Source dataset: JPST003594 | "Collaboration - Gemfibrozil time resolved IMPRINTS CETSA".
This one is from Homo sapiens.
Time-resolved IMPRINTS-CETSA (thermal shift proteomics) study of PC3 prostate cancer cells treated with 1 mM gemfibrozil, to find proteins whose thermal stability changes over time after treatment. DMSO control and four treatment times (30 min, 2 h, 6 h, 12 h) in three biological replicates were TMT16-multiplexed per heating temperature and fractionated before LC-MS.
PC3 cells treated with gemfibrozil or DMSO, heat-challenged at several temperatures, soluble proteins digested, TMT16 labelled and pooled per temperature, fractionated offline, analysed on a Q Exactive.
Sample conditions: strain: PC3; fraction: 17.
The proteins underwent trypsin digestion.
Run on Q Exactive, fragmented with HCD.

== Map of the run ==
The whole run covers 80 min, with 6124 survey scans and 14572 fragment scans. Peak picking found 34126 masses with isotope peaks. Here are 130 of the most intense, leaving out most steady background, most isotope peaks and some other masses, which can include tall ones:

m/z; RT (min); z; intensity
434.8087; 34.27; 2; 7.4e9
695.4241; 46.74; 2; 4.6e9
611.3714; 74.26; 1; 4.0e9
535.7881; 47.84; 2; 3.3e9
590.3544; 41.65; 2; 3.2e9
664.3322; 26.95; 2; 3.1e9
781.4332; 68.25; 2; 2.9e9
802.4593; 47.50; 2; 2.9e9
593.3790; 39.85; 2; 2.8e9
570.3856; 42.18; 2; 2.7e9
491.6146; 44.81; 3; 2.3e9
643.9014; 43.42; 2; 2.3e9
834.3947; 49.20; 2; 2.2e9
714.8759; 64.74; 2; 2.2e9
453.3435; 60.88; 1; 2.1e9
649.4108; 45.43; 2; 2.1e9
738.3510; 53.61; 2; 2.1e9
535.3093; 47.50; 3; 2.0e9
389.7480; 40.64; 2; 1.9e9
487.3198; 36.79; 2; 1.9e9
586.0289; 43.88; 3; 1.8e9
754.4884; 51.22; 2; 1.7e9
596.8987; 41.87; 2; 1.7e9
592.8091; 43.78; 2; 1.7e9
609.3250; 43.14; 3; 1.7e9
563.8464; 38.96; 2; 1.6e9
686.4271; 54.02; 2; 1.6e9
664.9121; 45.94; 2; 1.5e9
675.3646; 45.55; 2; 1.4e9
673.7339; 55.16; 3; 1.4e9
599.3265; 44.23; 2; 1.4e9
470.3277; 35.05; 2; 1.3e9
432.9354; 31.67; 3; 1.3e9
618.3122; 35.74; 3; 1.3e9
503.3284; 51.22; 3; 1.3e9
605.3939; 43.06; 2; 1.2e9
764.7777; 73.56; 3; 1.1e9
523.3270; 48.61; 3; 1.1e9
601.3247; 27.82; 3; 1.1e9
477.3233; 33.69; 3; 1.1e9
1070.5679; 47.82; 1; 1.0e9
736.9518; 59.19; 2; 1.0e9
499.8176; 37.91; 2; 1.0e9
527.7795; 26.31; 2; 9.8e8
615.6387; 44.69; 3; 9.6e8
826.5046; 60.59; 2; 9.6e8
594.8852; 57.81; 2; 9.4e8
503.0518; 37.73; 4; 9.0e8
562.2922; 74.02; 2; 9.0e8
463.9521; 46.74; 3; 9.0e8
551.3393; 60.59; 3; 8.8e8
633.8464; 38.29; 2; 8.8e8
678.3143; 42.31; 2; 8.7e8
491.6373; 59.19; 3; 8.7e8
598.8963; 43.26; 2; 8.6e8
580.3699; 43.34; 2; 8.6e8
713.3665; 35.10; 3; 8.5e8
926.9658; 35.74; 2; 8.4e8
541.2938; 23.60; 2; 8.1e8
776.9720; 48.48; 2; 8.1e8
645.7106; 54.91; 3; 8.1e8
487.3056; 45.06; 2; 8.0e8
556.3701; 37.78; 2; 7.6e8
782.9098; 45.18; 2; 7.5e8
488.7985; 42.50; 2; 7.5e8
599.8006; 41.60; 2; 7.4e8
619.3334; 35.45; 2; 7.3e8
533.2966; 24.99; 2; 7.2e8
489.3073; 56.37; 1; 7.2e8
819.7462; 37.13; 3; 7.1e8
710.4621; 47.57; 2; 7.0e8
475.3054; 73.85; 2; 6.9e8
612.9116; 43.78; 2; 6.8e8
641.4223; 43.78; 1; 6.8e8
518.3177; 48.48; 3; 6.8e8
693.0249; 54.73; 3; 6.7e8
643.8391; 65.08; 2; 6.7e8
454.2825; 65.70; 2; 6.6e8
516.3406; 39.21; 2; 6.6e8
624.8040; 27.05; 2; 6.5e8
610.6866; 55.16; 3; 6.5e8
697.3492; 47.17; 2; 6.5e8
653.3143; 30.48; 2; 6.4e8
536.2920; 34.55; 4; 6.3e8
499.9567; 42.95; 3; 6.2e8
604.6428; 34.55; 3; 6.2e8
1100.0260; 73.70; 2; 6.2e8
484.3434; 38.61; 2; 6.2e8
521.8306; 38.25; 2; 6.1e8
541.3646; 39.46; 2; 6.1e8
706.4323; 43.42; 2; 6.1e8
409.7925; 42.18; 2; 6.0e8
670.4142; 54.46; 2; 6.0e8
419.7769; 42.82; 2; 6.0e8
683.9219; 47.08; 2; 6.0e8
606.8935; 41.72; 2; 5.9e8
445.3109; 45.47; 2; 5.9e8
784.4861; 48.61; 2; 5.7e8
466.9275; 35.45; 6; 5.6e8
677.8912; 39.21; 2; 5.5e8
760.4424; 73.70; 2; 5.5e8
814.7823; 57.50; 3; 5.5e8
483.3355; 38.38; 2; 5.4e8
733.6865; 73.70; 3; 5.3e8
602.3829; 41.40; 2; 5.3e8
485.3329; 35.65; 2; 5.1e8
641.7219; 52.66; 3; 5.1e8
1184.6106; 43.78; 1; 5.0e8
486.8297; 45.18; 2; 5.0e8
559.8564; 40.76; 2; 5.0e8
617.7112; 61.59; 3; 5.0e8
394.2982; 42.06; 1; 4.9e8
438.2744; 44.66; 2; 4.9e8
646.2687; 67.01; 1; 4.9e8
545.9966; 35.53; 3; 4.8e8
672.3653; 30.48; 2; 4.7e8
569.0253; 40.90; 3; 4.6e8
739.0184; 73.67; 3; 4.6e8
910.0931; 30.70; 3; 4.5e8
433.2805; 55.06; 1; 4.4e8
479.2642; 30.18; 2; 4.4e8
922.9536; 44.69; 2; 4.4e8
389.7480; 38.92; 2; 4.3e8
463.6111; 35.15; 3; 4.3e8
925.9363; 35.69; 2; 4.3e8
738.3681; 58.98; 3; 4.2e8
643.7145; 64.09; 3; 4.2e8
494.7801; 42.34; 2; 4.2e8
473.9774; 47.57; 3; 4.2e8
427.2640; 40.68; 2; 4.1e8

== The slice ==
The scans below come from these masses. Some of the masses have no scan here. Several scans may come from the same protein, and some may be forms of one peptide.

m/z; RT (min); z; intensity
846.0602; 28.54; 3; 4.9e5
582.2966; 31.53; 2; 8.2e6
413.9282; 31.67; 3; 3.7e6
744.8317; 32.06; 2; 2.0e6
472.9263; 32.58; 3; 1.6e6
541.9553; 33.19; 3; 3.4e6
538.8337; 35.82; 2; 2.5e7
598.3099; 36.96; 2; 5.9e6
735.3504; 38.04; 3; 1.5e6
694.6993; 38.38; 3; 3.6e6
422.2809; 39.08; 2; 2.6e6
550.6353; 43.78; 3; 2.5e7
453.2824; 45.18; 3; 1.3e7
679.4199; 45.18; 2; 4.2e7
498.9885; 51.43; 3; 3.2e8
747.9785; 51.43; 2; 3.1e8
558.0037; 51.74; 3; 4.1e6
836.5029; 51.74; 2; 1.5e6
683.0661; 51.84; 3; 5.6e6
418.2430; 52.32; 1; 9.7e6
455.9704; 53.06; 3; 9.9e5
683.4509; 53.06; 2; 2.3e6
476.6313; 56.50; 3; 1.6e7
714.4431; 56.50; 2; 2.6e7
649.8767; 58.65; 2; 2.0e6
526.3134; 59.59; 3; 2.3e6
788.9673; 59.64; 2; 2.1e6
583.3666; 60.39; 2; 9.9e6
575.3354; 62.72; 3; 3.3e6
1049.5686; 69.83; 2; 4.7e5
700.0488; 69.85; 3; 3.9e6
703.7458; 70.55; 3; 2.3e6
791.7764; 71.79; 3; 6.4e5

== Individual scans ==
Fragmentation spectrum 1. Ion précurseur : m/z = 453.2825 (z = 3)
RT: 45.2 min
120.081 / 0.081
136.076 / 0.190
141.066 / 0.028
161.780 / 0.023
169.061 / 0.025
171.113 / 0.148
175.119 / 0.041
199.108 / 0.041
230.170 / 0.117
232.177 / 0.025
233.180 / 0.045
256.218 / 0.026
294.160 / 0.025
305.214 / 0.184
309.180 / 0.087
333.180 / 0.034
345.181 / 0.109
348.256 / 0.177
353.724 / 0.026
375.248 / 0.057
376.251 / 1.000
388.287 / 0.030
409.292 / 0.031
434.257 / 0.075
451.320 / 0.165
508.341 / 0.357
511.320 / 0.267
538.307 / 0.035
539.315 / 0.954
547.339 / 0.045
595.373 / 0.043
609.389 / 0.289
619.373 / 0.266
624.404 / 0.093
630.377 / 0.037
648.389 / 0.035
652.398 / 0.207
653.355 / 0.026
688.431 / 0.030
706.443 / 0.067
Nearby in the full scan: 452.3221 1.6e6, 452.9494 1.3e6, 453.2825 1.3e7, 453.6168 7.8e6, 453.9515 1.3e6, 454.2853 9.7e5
Possible identities:
  (+304.21)-AYLPTGK(+304.21), probability 99%
Protein: Ubiquitin-like-conjugating enzyme ATG3 (ATG3, Q9NT62)
Fragment ions:
mz,ion
136.076,imm. Y
171.113,int. PT-28
199.108,int. PT
305.214,cleaved tag
348.256,a1
353.724,y4(2+)
376.251,b1
451.320,y1
508.341,y2
511.320,a2
539.315,b2
609.389,y3
624.404,a3
652.398,b3
688.431,y4-18
706.443,y4

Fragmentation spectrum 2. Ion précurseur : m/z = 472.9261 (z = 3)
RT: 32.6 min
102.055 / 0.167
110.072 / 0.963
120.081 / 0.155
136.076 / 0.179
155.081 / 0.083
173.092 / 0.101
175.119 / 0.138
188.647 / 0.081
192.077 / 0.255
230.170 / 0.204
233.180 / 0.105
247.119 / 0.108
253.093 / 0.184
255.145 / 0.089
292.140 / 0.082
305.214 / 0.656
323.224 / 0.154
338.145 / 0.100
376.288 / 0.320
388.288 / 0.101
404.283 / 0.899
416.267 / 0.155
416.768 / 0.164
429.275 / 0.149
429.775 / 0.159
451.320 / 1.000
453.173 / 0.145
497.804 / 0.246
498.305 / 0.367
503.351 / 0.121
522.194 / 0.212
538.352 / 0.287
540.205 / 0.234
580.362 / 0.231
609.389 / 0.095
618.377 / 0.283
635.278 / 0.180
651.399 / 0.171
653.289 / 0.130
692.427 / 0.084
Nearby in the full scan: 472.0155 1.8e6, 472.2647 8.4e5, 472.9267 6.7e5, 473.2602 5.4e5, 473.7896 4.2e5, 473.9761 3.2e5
Possible identities:
  AEHDSILAEK(+304.21), probability 99%
Protein: Threonine--tRNA ligase 1, cytoplasmic (TARS1, P26639)
Fragment ions:
mz,ion
102.055,imm. E
110.072,imm. H
173.092,a2
305.214,cleaved tag
338.145,b3
451.320,y1
453.173,b4
522.194,b5-18
540.205,b5
580.362,y2
635.278,b6-18
651.399,y3
653.289,b6

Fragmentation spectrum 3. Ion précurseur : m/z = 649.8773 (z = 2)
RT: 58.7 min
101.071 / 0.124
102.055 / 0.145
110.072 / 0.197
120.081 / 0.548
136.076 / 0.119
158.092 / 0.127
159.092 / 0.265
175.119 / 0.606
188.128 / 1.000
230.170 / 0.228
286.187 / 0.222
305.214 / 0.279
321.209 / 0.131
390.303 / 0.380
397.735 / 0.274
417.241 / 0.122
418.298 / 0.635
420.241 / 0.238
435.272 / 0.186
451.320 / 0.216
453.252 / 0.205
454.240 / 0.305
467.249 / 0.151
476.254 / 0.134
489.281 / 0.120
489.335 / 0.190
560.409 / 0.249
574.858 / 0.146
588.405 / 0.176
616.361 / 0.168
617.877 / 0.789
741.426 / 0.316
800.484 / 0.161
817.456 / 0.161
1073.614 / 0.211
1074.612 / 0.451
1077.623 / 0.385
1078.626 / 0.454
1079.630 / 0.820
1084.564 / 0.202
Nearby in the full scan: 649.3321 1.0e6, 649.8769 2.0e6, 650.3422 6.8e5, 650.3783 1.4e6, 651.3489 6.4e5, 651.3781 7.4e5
Possible identities: no peptide assigned

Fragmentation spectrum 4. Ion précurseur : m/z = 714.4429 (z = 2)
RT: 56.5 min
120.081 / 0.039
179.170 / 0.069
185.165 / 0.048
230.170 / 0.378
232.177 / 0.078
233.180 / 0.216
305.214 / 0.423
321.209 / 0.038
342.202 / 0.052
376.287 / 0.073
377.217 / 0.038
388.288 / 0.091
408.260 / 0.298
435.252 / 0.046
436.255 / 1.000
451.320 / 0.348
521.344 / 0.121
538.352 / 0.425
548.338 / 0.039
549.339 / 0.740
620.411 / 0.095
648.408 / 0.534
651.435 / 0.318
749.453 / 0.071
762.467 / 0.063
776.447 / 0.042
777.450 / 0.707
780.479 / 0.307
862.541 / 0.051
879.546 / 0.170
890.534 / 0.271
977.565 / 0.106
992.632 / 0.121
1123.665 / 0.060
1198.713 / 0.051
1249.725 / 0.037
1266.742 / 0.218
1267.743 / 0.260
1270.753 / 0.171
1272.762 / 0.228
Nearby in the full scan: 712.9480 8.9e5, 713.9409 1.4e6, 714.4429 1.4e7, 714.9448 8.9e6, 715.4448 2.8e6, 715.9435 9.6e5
Possible identities:
  (+304.21)-MLVELSK(+304.21), probability 99%
Protein: T-complex protein 1 subunit delta (CCT4, P50991)
Fragment ions:
mz,ion
305.214,cleaved tag
342.202,int. LVE
408.260,a1
436.255,b1
451.320,y1
521.344,a2
538.352,y2
549.339,b2
620.411,a3
648.408,b3
651.435,y3
749.453,a4
762.467,y4-18
777.450,b4
780.479,y4
862.541,a5
879.546,y5
890.534,b5
977.565,b6
992.632,y6

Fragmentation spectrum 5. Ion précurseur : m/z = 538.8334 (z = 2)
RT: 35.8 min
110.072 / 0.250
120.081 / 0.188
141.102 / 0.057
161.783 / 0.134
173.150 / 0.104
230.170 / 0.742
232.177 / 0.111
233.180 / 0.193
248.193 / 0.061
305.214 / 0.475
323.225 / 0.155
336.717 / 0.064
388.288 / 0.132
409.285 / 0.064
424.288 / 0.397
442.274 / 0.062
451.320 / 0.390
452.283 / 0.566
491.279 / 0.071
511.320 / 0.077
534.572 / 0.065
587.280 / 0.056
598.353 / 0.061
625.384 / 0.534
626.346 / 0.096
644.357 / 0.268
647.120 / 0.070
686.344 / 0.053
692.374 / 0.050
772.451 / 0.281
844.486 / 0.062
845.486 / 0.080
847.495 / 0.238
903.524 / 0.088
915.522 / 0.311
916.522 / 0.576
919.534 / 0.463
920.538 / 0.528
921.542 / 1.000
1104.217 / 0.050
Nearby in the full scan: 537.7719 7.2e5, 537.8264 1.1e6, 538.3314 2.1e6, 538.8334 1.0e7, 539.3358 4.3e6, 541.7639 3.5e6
Possible identities: no reliable match

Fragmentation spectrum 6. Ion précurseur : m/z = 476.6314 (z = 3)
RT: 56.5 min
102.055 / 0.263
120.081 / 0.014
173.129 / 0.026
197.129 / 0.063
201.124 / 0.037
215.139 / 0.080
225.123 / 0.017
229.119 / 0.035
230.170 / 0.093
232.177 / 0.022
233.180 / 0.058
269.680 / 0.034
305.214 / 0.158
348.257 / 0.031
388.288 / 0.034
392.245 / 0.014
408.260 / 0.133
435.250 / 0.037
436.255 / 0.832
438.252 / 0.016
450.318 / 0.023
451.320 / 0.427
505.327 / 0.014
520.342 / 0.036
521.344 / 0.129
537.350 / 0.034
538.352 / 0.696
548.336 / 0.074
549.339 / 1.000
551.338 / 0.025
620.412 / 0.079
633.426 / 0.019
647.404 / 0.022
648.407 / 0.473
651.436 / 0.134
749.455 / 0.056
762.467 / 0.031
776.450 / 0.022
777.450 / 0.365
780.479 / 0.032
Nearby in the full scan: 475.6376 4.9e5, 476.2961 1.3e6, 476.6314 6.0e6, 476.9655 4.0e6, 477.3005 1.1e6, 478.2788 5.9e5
The same neutral mass as scan 4, in a different charge state and at about the same time. Recurring here: scan 4's b1, b2, b3, b4, y1, y2, y3 and y4.
Possible identities:
  (+304.21)-MLVELSK(+304.21), probability 99%
Protein: T-complex protein 1 subunit delta (CCT4, P50991)
Fragment ions:
mz,ion
102.055,imm. E
173.129,int. LS-28
201.124,int. LS
229.119,int. VE
269.680,y2(2+)
305.214,cleaved tag
408.260,a1
436.255,b1
451.320,y1
520.342,y2-18
521.344,a2
538.352,y2
549.339,b2
620.412,a3
633.426,y3-18
648.407,b3
651.436,y3
749.455,a4
762.467,y4-18
777.450,b4
780.479,y4

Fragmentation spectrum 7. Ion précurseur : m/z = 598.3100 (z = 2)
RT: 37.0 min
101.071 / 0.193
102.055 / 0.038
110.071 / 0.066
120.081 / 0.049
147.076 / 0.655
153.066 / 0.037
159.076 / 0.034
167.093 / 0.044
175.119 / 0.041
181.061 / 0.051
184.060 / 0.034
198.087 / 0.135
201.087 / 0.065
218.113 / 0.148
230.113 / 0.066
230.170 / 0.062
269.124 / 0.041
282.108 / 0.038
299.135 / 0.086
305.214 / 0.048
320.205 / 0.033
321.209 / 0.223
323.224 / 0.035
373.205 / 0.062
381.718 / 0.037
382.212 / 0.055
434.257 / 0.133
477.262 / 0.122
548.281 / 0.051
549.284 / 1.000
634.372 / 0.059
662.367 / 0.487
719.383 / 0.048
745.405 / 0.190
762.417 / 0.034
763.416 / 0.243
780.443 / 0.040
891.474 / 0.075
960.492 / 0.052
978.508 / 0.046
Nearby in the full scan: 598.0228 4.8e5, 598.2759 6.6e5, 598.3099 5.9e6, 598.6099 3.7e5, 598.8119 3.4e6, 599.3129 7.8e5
Possible identities:
  (+304.21)-EDITQSAQ, probability 99%
Protein: Interleukin enhancer-binding factor 3 (ILF3, Q12906)
Fragment ions:
mz,ion
101.071,imm. Q
102.055,imm. E
147.076,y1
159.076,int. SA
201.087,y2-17
218.113,y2
230.113,int. TQ
305.214,cleaved tag
434.257,b1
549.284,b2
634.372,a3
662.367,b3
745.405,b4-18
763.416,b4
891.474,b5
960.492,b6-18
978.508,b6

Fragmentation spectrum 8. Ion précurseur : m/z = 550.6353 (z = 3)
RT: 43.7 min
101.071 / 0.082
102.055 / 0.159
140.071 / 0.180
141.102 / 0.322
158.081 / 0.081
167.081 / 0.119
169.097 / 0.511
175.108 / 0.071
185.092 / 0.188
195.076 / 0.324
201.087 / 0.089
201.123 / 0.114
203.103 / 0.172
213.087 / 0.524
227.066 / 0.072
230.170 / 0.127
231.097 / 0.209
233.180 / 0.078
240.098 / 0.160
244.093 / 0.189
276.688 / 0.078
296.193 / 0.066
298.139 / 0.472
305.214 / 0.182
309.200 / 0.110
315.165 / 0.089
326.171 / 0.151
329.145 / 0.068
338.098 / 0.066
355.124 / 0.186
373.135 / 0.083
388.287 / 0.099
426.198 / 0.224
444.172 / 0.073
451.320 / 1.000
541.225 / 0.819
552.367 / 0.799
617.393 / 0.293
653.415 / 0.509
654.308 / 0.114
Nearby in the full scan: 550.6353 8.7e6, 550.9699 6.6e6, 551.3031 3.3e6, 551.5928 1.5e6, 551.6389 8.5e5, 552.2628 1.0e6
Possible identities:
  ETLPAEQDLTTK(+304.21), probability 75%
  something unlisted, probability 25%
Protein: Proteasome subunit alpha type-1 (PSMA1, P25786), if the peptide is right
Fragment ions:
mz,ion
101.071,imm. Q
102.055,a1
203.103,a2
213.087,b2-18
231.097,b2
276.688,y2(2+)
298.139,int. PAE
305.214,cleaved tag
326.171,b3-18
329.145,int. AEQ
355.124,int. EQD-18
373.135,int. EQD
426.198,int. PAEQ
444.172,int. AEQD
451.320,y1
541.225,int. PAEQD
552.367,y2
653.415,y3
654.308,int. PAEQDL

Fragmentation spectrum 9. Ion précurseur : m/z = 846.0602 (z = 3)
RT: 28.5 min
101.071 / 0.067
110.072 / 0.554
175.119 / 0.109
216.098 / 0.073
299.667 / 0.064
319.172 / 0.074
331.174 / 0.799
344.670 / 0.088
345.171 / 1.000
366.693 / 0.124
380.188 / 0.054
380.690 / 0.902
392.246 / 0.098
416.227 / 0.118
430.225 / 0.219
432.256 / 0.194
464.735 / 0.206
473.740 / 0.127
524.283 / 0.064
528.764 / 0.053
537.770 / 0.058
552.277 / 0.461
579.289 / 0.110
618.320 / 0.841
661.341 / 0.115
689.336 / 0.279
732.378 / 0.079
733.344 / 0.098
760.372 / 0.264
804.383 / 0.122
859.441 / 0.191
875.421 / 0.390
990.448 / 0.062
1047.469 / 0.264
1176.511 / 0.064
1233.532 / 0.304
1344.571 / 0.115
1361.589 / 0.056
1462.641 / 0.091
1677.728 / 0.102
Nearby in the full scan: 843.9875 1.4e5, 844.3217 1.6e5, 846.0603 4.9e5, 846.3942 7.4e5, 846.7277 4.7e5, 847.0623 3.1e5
Possible identities:
  (+304.21)-SC(+57.02)HAVSQTQGEGDAADGEIGSR, probability 99%
Protein: Isoform 3 of 1-phosphatidylinositol 4,5-bisphosphate phosphodiesterase beta-4 (PLCB4, Q15147-4)
Fragment ions:
mz,ion
101.071,imm. Q
110.072,imm. H
175.119,y1
216.098,int. SQ
319.172,y3
345.171,b3(2+)
380.690,b4(2+)
392.246,b1
430.225,b5(2+)
432.256,y4
464.735,b6-18(2+)
473.740,b6(2+)
524.283,a2
528.764,b7-18(2+)
537.770,b7(2+)
552.277,b2
579.289,b8-18(2+)
618.320,y6
661.341,a3
689.336,b3
732.378,a4
733.344,y7
760.372,b4
804.383,y8
859.441,b5
875.421,y9
990.448,y10
1047.469,y11
1176.511,y12
1233.532,y13
1344.571,y14-17
1361.589,y14
1462.641,y15
1677.728,y17

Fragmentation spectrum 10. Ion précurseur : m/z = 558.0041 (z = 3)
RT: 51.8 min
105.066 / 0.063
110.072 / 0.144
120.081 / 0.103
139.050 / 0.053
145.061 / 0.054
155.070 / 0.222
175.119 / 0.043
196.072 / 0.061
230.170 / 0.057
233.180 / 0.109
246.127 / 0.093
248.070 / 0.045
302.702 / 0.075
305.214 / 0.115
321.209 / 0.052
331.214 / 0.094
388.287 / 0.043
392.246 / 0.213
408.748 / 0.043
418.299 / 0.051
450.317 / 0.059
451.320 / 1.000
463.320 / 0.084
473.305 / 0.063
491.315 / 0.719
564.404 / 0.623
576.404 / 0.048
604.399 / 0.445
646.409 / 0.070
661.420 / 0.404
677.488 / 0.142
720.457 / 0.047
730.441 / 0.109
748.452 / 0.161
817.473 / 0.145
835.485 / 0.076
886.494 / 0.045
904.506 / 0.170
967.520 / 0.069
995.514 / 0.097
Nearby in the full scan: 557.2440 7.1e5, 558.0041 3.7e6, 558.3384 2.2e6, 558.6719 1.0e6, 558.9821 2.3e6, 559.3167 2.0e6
Possible identities:
  (+304.21)-SVIGSSC(+57.02)LIK(+304.21), probability 99%
Protein: Translation initiation factor eIF2B subunit gamma (EIF2B3, Q9NR50)
Fragment ions:
mz,ion
145.061,int. GS
248.070,int. SC(+57.02)
305.214,cleaved tag
392.246,b1
451.320,y1
463.320,a2
473.305,b2-18
491.315,b2
564.404,y2
576.404,a3
604.399,b3
661.420,b4
677.488,y3
720.457,a5
730.441,b5-18
748.452,b5
817.473,b6-18
835.485,b6
967.520,a7
995.514,b7

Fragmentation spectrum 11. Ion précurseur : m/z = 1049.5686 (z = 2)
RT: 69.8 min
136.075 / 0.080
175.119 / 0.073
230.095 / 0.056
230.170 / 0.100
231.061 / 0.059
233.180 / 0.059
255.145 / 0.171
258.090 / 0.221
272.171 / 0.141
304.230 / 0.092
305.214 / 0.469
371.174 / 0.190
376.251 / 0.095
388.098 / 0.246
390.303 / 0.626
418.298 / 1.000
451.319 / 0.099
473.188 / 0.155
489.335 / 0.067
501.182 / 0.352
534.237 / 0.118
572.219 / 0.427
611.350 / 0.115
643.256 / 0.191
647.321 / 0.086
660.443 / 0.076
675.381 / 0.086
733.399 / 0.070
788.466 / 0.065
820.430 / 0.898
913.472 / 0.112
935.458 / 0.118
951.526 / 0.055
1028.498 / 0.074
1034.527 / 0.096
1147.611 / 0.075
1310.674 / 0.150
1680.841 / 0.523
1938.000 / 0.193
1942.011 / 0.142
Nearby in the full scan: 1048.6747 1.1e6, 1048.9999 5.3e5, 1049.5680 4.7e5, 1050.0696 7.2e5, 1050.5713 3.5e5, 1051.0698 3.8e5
Possible identities:
  (+304.21)-LPC(+57.02)IYLVDSGGAYLPR, probability 99%
Protein: Methylcrotonoyl-CoA carboxylase beta chain, mitochondrial (MCCC2, Q9HCC0)
Fragment ions:
mz,ion
136.075,imm. Y
175.119,y1
230.095,int. PC(+57.02)-28
255.145,y2-17
258.090,int. PC(+57.02)
272.171,y2
305.214,cleaved tag
371.174,int. PC(+57.02)I
390.303,a1
418.298,b1
534.237,int. PC(+57.02)IY
647.321,y12-17(2+)
675.381,b3
733.399,y7
788.466,b4
820.430,y8
935.458,y9
951.526,b5
1034.527,y10
1147.611,y11
1310.674,y12
1680.841,y15

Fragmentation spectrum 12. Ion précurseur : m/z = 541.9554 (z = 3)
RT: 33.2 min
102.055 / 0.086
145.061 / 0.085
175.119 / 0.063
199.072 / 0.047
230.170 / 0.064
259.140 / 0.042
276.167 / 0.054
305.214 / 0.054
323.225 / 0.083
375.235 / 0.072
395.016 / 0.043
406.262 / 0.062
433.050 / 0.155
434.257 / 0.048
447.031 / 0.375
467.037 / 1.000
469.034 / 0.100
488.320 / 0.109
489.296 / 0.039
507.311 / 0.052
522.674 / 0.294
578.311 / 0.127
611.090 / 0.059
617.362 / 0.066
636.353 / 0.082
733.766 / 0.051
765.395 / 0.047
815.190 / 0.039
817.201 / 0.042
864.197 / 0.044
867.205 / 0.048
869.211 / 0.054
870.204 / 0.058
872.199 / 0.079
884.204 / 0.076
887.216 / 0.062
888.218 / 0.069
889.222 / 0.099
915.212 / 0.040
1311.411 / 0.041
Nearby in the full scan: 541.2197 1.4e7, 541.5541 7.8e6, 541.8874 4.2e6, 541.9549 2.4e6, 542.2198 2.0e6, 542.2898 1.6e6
Possible identities:
  (+304.21)-TTEENQELVTR, probability 99%
Protein: Autophagy-related protein 16-1 (ATG16L1, Q676U5)
Fragment ions:
mz,ion
102.055,imm. E
175.119,y1
259.140,y2-17
276.167,y2
305.214,cleaved tag
375.235,y3
406.262,b1
488.320,y4
489.296,b2-18
507.311,b2
617.362,y5
636.353,b3
765.395,b4

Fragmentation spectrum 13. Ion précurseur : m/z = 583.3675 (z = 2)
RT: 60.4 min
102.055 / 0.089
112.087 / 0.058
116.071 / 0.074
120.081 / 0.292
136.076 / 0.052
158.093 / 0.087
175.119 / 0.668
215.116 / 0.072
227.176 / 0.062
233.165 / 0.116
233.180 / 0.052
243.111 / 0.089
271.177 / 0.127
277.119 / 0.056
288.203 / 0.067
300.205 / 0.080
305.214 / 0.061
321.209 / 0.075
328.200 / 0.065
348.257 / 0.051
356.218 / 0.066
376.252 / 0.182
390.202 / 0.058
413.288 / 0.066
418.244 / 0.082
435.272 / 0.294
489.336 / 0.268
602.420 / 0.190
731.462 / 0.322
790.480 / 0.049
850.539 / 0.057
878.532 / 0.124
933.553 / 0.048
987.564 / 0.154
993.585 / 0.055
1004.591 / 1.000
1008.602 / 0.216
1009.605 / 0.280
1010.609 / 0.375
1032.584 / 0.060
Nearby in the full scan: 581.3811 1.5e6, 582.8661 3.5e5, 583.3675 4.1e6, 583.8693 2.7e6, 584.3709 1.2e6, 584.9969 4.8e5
Possible identities:
  (+304.21)-ALIEFIR, probability 95%
Protein: Threonine--tRNA ligase 1, cytoplasmic (TARS1, P26639) (or a close relative)
Fragment ions:
mz,ion
102.055,imm. E
112.087,imm. R-17
120.081,imm. F
158.093,y1-17
175.119,y1
227.176,int. LI
271.177,y2-17
277.119,int. EF
288.203,y2
305.214,cleaved tag
348.257,a1
356.218,int. LIE
376.252,b1
390.202,int. IEF
418.244,y3-17
435.272,y3
489.336,b2
602.420,b3
731.462,b4
790.480,y6
850.539,a5
878.532,b5

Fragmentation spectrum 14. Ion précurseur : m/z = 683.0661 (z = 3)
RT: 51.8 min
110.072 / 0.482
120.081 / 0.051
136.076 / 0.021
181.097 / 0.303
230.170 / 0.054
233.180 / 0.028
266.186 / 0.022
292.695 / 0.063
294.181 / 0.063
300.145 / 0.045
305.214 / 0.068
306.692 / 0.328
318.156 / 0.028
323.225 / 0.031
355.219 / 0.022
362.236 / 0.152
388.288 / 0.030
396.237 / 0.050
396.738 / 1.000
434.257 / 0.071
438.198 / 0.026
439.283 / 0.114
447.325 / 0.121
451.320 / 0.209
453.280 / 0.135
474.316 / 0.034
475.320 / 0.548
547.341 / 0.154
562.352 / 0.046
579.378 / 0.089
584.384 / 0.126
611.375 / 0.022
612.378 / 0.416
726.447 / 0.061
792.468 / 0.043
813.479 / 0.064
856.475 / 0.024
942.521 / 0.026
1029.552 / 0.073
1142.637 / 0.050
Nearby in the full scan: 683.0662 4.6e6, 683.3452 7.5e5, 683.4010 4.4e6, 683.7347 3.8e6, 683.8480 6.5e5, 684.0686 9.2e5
Possible identities:
  (+304.21)-GIHPT(-18.01)IISESFQK(+304.21), probability 90%
Protein: T-complex protein 1 subunit delta (CCT4, P50991)
Fragment ions:
mz,ion
110.072,imm. H
120.081,imm. F
181.097,int. PT(-18.01)
294.181,int. PT(-18.01)I
300.145,int. HPT(-18.01)-18
305.214,cleaved tag
306.692,b3(2+)
318.156,int. HPT(-18.01)
355.219,b4(2+)
362.236,b1
396.738,b5(2+)
447.325,a2
451.320,y1
453.280,b6(2+)
475.320,b2
562.352,y2-17
579.378,y2
584.384,a3
612.378,b3
726.447,y3
792.468,b5
813.479,y4
942.521,y5
1029.552,y6
1142.637,y7

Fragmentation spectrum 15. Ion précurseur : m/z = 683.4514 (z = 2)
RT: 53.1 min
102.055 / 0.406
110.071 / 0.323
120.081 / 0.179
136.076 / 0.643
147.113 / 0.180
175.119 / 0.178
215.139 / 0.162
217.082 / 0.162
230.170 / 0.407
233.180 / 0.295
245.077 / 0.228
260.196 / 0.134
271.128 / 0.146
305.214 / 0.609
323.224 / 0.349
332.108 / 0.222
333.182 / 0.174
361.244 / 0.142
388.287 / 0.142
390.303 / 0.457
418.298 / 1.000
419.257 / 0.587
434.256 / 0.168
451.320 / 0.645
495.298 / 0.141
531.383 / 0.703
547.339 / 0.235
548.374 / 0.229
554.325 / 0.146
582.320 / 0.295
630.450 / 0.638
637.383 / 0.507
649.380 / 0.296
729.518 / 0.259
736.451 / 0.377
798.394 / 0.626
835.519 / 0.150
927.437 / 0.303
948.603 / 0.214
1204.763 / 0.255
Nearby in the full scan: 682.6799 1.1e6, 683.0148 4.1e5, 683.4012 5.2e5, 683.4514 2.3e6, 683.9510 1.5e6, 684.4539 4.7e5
Possible identities:
  (+304.21)-ILVVGEK(+304.21), probability 98%
Protein: Threonine--tRNA ligase 1, cytoplasmic (TARS1, P26639) (or a close relative)
Fragment ions:
mz,ion
102.055,imm. E
305.214,cleaved tag
390.303,a1
418.298,b1
451.320,y1
531.383,b2
630.450,b3
637.383,y3
729.518,b4
736.451,y4
835.519,y5
948.603,y6

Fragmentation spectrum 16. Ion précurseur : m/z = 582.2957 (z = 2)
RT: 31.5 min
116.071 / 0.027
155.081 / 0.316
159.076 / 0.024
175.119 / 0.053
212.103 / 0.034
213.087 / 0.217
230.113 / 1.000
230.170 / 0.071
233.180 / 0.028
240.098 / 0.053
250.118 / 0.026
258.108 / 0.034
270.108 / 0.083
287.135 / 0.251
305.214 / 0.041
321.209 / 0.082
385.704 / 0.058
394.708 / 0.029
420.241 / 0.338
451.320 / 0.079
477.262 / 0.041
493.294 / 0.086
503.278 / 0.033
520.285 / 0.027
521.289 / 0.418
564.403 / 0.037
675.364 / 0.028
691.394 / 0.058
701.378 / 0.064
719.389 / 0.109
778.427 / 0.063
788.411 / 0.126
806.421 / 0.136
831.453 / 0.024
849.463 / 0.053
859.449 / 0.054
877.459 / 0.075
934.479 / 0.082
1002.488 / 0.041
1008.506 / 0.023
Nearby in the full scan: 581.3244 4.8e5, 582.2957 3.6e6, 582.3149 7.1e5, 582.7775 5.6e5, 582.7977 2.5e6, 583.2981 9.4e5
Possible identities:
  (+304.21)-DTPTSAGPN, probability 99%
Protein: PEST proteolytic signal-containing nuclear protein (PCNP, Q8WW12)
Fragment ions:
mz,ion
155.081,int. GP
159.076,int. SA
212.103,y2-18
213.087,y2-17
230.113,y2
270.108,y3-17
287.135,y3
305.214,cleaved tag
420.241,b1
493.294,a2
503.278,b2-18
521.289,b2
691.394,a4
701.378,b4-18
719.389,b4
778.427,a5
788.411,b5-18
806.421,b5
849.463,a6
859.449,b6-18
877.459,b6
934.479,b7

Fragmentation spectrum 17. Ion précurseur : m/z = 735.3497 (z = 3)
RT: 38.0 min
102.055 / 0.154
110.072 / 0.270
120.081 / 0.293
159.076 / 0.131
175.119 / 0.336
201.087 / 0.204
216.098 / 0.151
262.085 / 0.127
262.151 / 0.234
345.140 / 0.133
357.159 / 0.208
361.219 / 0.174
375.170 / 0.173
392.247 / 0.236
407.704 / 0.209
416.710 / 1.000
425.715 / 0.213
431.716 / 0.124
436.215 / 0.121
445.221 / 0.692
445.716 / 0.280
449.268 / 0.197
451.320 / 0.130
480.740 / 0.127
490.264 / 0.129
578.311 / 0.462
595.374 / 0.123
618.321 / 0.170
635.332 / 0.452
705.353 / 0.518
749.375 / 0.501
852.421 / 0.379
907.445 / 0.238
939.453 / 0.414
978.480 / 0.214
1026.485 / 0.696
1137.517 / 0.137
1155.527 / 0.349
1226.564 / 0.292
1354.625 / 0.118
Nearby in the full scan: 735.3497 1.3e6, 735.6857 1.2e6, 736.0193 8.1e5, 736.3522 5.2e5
Possible identities:
  (+304.21)-SGEGNTGAAESSFSQEVSR, probability 99%
Protein: Nucleoprotein TPR (TPR, P12270)
Fragment ions:
mz,ion
102.055,imm. E
120.081,imm. F
159.076,int. TG
175.119,y1
201.087,int. AE
216.098,int. NT
262.151,y2
345.140,int. SQE
361.219,y3
392.247,b1
449.268,b2
490.264,y4
578.311,b3
618.321,y5
635.332,b4
705.353,y6
749.375,b5
852.421,y7
907.445,b7
939.453,y8
978.480,b8
1026.485,y9
1137.517,y10-18
1155.527,y10
1226.564,y11
1354.625,y13

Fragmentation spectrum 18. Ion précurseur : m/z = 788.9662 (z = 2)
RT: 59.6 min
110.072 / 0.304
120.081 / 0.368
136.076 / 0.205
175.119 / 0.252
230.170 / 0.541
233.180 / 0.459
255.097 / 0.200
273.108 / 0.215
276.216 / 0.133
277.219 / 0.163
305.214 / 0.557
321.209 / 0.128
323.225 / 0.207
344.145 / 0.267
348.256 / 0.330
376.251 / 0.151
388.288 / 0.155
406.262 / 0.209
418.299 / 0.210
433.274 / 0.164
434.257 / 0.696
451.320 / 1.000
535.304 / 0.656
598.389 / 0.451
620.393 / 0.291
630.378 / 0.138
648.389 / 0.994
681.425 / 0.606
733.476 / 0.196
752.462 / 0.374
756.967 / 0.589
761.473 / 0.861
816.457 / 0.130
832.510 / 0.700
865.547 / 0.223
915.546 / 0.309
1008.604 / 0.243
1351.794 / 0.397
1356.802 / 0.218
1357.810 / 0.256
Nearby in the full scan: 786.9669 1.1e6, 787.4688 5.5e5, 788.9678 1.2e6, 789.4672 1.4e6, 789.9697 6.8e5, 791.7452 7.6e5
Possible identities:
  (+304.21)-ETLLAM(+15.99)FK(+304.21), probability 99%
Protein: Threonine--tRNA ligase 1, cytoplasmic (TARS1, P26639)
Fragment ions:
mz,ion
120.081,imm. F
305.214,cleaved tag
406.262,a1
434.257,b1
451.320,y1
535.304,b2
598.389,y2
620.393,a3
630.378,b3-18
648.389,b3
681.425,y3-64
733.476,a4
752.462,y4-64
756.967,p-64(2+)
761.473,b4
816.457,y4
832.510,b5
865.547,y5-64
915.546,b6-64

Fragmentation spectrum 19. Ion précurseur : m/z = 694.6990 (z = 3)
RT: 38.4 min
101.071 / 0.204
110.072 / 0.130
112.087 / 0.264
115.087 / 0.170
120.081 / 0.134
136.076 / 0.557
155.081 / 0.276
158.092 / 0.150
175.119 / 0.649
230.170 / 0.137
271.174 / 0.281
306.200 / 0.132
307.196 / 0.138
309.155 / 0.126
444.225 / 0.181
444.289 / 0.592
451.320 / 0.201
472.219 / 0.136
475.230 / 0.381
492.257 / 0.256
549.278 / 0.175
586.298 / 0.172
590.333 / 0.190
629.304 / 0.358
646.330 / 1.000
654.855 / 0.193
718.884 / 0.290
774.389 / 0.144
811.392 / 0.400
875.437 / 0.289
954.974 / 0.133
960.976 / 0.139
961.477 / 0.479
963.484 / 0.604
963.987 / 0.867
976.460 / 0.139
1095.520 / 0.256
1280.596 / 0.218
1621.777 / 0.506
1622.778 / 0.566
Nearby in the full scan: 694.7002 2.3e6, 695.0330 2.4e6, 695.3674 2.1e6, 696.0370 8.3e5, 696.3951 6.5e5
Possible identities:
  (+304.21)-RPPFGQGYTQPGPGYR, probability 99%
Protein: Protein TFG (TFG, Q92734)
Fragment ions:
mz,ion
101.071,imm. Q
112.087,imm. R-17
120.081,imm. F
136.076,imm. Y
155.081,int. PG
158.092,y1-17
175.119,y1
271.174,b2-17(2+)
309.155,int. PGPG
472.219,int. PGPGY
475.230,y4-17
492.257,y4
549.278,y5
629.304,y6-17
646.330,y6
654.855,b9(2+)
718.884,b10(2+)
774.389,y7
811.392,y15(2+)
875.437,y8
1095.520,y10
1280.596,y12
1621.777,y15
1622.778,y15 M+1

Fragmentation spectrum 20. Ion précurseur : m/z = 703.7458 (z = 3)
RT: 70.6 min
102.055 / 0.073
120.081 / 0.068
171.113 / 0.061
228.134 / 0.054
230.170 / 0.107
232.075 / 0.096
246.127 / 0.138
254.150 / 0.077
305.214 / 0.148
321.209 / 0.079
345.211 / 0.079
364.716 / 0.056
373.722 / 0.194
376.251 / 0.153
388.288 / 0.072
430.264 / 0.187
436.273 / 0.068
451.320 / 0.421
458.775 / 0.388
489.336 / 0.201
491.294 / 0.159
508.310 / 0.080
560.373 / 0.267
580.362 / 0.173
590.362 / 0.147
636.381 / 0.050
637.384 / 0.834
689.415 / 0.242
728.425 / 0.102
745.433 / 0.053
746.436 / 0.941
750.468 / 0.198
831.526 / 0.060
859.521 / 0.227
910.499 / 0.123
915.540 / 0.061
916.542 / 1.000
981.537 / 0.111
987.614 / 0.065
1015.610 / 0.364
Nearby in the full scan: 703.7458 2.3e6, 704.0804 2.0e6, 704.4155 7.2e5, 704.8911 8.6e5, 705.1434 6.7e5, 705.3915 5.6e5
Possible identities:
  (+304.21)-ALAEGLGVIAC(+57.02)IGEK(+304.21), probability 99%
Protein: Triosephosphate isomerase (TPI1, P60174)
Fragment ions:
mz,ion
102.055,imm. E
171.113,int. GL
228.134,int. GLG
232.075,int. AC(+57.02)
305.214,cleaved tag
376.251,b1
451.320,y1
489.336,b2
560.373,b3
580.362,y2
637.384,y3
689.415,b4
728.425,b5-18
746.436,b5
750.468,y4
831.526,a6
859.521,b6
910.499,y5
916.542,b7
981.537,y6
987.614,a8
1015.610,b8

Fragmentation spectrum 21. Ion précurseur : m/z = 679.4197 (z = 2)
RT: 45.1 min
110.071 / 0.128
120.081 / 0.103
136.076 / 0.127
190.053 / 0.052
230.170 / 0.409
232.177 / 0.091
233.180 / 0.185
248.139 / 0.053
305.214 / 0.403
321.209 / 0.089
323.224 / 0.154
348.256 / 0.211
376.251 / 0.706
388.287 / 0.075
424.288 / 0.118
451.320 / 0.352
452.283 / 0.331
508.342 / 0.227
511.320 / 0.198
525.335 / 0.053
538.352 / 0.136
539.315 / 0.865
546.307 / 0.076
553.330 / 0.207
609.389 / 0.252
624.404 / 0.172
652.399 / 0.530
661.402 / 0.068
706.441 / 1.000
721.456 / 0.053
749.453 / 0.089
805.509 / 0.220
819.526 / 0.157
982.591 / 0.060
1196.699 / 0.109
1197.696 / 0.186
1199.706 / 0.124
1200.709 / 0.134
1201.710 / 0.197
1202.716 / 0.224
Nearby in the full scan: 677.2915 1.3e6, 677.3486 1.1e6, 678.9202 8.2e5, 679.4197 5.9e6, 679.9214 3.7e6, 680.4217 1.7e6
The same neutral mass as scan 1, at another charge and at about the same time. Shared peaks include scan 1's b1, b2, b3, y1, y2, y3 and y4.
Possible identities:
  (+304.21)-AYLPTGK(+304.21), probability 99%
Protein: Ubiquitin-like-conjugating enzyme ATG3 (ATG3, Q9NT62)
Fragment ions:
mz,ion
136.076,imm. Y
305.214,cleaved tag
348.256,a1
376.251,b1
451.320,y1
508.342,y2
511.320,a2
539.315,b2
609.389,y3
624.404,a3
652.399,b3
706.441,y4
721.456,a4
749.453,b4
819.526,y5
982.591,y6

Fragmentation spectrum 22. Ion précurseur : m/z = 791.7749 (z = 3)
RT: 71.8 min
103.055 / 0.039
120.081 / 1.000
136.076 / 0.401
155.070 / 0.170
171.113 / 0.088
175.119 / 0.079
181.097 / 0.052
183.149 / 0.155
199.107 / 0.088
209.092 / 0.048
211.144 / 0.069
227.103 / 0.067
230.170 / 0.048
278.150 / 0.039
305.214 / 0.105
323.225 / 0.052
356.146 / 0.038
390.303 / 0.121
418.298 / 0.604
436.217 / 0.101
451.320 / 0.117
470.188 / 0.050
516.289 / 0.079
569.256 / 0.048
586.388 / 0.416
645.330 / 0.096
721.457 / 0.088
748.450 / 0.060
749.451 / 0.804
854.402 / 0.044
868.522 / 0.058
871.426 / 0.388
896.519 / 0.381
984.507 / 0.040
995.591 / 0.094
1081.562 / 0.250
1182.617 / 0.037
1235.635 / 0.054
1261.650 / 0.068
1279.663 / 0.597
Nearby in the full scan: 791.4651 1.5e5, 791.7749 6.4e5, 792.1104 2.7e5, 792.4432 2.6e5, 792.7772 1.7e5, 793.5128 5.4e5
Possible identities:
  (+304.21)-LPAYFVVPTPLPEENVQR, probability 99%
Protein: Myotubularin-related protein 12 (MTMR12, Q9C0I1)
Fragment ions:
mz,ion
120.081,imm. F
136.076,imm. Y
171.113,int. PT-28
175.119,y1
181.097,int. PT-18
183.149,int. PL-28
199.107,int. PT
209.092,int. PE-18
211.144,int. PL
227.103,int. PE
305.214,cleaved tag
356.146,int. PEE
390.303,a1
418.298,b1
436.217,y7(2+)
470.188,int. PEEN
516.289,y4
569.256,int. PEENV
586.388,b3
645.330,y5
721.457,a4
749.451,b4
854.402,y7-17
868.522,a5
871.426,y7
896.519,b5
984.507,y8
995.591,b6
1081.562,y9
1182.617,y10
1261.650,y11-18
1279.663,y11

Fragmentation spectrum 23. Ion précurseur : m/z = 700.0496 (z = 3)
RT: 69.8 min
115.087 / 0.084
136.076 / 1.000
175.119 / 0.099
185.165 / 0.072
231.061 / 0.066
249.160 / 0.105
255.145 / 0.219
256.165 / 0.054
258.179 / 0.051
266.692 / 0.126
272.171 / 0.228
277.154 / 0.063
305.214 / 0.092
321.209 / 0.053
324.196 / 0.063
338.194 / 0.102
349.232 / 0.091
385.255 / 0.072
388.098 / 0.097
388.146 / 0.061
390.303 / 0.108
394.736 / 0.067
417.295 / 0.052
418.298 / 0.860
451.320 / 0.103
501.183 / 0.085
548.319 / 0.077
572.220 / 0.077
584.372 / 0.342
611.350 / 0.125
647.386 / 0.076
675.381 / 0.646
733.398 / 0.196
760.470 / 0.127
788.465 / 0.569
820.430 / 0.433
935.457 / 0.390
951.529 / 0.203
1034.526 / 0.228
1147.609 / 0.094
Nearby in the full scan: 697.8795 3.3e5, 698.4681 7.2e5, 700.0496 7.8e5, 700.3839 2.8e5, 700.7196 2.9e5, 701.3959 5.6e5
The same neutral mass as scan 11, at another charge and at about the same time. Shared peaks include that scan's b5, y1, y2, y7, y8, y9, y10 and y11.
Possible identities:
  (+304.21)-LPC(+57.02)IYLVDSGGAYLPR, probability 99%
Protein: Methylcrotonoyl-CoA carboxylase beta chain, mitochondrial (MCCC2, Q9HCC0)
Fragment ions:
mz,ion
136.076,imm. Y
175.119,y1
249.160,int. IY-28
255.145,y2-17
272.171,y2
277.154,int. IY
305.214,cleaved tag
385.255,y3
390.303,a1
418.298,b1
548.319,y4
647.386,a3
675.381,b3
733.398,y7
760.470,a4
788.465,b4
820.430,y8
935.457,y9
951.529,b5
1034.526,y10
1147.609,y11

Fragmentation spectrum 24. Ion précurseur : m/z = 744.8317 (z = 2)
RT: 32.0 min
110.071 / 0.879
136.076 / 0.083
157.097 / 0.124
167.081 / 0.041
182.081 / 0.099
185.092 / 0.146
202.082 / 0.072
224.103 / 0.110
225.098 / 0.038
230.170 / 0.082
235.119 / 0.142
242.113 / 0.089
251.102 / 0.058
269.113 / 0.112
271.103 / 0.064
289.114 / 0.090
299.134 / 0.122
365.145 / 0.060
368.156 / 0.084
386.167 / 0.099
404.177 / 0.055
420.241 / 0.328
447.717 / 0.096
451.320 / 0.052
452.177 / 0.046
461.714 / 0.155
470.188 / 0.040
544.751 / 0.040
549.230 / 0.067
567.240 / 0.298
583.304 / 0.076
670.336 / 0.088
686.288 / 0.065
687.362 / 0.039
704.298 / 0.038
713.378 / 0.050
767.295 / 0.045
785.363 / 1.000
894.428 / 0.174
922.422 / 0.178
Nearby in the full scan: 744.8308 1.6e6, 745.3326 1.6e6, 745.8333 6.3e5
Possible identities:
  (+304.21)-DYSDHPSGGSY, probability 99%
Protein: RNA-binding motif protein, X chromosome (RBMX, P38159) (or a close relative)
Fragment ions:
mz,ion
110.071,imm. H
136.076,imm. Y
157.097,int. PS-28
167.081,int. PS-18
182.081,y1
185.092,int. PS
202.082,int. SGG
224.103,int. PSG-18
235.119,int. HP
242.113,int. PSG
251.102,y2-18
269.113,y2
289.114,int. SGGS
299.134,int. PSGG
365.145,y4-18
386.167,int. PSGGS
420.241,b1
452.177,y5-18
461.714,b5(2+)
470.188,y5
544.751,b7-18(2+)
549.230,y6-18
567.240,y6
583.304,b2
670.336,b3
686.288,y7-18
704.298,y7
785.363,b4
894.428,a5
922.422,b5

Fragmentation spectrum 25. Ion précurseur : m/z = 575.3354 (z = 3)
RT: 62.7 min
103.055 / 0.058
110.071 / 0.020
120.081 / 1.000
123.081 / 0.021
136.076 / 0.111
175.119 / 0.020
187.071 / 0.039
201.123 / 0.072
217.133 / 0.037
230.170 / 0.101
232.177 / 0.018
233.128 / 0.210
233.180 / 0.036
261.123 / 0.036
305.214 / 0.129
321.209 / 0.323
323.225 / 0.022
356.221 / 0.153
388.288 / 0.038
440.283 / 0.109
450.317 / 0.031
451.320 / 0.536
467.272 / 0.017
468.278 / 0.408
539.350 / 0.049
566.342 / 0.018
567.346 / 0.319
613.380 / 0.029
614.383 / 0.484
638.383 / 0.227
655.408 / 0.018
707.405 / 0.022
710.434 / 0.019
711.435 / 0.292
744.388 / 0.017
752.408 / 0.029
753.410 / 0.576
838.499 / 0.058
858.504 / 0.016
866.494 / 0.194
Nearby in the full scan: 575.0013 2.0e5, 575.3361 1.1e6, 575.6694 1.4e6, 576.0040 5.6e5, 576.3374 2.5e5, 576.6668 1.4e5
Possible identities:
  (+304.21)-YVAN(+0.98)LFPYK(+304.21), probability 65%
  (+304.21)-YVAN(+0.98)IFPYK(+304.21), probability 30%
The I/L forms fit the peaks equally well.
Protein: Inorganic pyrophosphatase (PPA1, Q15181) (or a close relative)
Fragment ions (best match):
mz,ion
120.081,imm. F
136.076,imm. Y
187.071,int. AN(+0.98)
233.128,int. PY-28
261.123,int. PY
305.214,cleaved tag
356.221,y3(2+)
440.283,a1
451.320,y1
468.278,b1
539.350,a2
567.346,b2
614.383,y2
638.383,b3
711.435,y3
753.410,b4
838.499,a5
858.504,y4
866.494,b5

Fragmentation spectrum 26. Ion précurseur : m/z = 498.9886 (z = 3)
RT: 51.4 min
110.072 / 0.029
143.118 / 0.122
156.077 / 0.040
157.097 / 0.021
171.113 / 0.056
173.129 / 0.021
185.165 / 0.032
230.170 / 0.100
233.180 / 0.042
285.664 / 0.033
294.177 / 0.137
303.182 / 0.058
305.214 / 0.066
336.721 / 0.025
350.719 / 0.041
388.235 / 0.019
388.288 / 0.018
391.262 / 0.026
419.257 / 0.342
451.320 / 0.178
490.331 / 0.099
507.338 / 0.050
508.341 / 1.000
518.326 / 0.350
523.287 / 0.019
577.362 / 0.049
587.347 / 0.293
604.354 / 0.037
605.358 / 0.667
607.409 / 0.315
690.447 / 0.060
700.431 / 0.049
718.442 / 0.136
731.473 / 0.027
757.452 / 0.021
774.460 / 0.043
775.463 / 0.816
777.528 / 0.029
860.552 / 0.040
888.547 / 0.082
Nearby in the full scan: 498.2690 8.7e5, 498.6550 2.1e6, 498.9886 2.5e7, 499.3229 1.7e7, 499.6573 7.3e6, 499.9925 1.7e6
Possible identities:
  (+304.21)-NVSIGIVGK(+304.21), probability 99%
Protein: Proteasome subunit alpha type-1 (PSMA1, P25786)
Fragment ions:
mz,ion
143.118,int. IG-28
157.097,int. VG
171.113,int. IG
305.214,cleaved tag
391.262,a1
419.257,b1
451.320,y1
490.331,a2
508.341,y2
518.326,b2
577.362,a3
587.347,b3-18
605.358,b3
607.409,y3
690.447,a4
700.431,b4-18
718.442,b4
757.452,b5-18
775.463,b5
860.552,a6
888.547,b6

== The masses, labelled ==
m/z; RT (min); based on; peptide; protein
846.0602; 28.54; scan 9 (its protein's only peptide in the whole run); (+304.21)-SC(+57.02)HAVSQTQGEGDAADGEIGSR; PLCB4 (rests on one peptide)
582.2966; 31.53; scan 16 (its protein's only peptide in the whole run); (+304.21)-DTPTSAGPN; PCNP (rests on one peptide)
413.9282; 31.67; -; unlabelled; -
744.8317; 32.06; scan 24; (+304.21)-DYSDHPSGGSY; RBMX (or a close relative)
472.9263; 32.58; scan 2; AEHDSILAEK(+304.21); TARS1
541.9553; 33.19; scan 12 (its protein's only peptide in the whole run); (+304.21)-TTEENQELVTR; ATG16L1 (rests on one peptide)
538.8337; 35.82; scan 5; unlabelled; -
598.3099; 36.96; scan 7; (+304.21)-EDITQSAQ; ILF3
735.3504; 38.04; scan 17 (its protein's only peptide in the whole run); (+304.21)-SGEGNTGAAESSFSQEVSR; TPR (rests on one peptide)
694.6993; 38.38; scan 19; (+304.21)-RPPFGQGYTQPGPGYR; TFG
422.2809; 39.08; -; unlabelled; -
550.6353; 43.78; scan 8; ETLPAEQDLTTK(+304.21) (uncertain); PSMA1, if the peptide is right
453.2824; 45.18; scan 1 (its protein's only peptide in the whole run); (+304.21)-AYLPTGK(+304.21); ATG3 (rests on one peptide)
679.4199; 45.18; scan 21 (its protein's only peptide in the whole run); (+304.21)-AYLPTGK(+304.21); ATG3 (rests on one peptide)
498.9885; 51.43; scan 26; (+304.21)-NVSIGIVGK(+304.21); PSMA1
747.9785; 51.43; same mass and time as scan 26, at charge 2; (+304.21)-NVSIGIVGK(+304.21); PSMA1
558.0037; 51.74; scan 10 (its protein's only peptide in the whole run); (+304.21)-SVIGSSC(+57.02)LIK(+304.21); EIF2B3 (rests on one peptide)
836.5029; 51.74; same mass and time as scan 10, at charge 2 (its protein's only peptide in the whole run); (+304.21)-SVIGSSC(+57.02)LIK(+304.21); EIF2B3 (rests on one peptide)
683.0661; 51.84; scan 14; (+304.21)-GIHPT(-18.01)IISESFQK(+304.21); CCT4
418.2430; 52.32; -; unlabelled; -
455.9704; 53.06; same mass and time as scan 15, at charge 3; (+304.21)-ILVVGEK(+304.21); TARS1 (or a close relative)
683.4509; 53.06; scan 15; (+304.21)-ILVVGEK(+304.21); TARS1 (or a close relative)
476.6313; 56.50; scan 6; (+304.21)-MLVELSK(+304.21); CCT4
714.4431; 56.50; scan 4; (+304.21)-MLVELSK(+304.21); CCT4
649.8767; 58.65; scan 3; unlabelled; -
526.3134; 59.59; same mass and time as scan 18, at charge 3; (+304.21)-ETLLAM(+15.99)FK(+304.21); TARS1
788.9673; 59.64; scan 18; (+304.21)-ETLLAM(+15.99)FK(+304.21); TARS1
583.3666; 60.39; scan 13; (+304.21)-ALIEFIR; TARS1 (or a close relative)
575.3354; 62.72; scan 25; (+304.21)-YVAN(+0.98)LFPYK(+304.21) (I or L uncertain); PPA1 (or a close relative)
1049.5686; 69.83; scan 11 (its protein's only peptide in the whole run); (+304.21)-LPC(+57.02)IYLVDSGGAYLPR; MCCC2 (rests on one peptide)
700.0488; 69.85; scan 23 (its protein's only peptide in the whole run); (+304.21)-LPC(+57.02)IYLVDSGGAYLPR; MCCC2 (rests on one peptide)
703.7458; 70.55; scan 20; (+304.21)-ALAEGLGVIAC(+57.02)IGEK(+304.21); TPI1
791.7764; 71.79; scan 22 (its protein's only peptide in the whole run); (+304.21)-LPAYFVVPTPLPEENVQR; MTMR12 (rests on one peptide)

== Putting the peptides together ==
- Scans 2, 13, 15 and 18: 4 peptides of Threonine--tRNA ligase 1, cytoplasmic (TARS1, P26639). These scans cover residues 66-75, 224-231, 355-361 and 673-679 of its 723 residues. 2 of the peptides could also come from a close relative.
- Scans 4, 6 and 14: 2 peptides of T-complex protein 1 subunit delta (CCT4, P50991). These scans cover residues 90-96 and 127-139 of its 539 residues.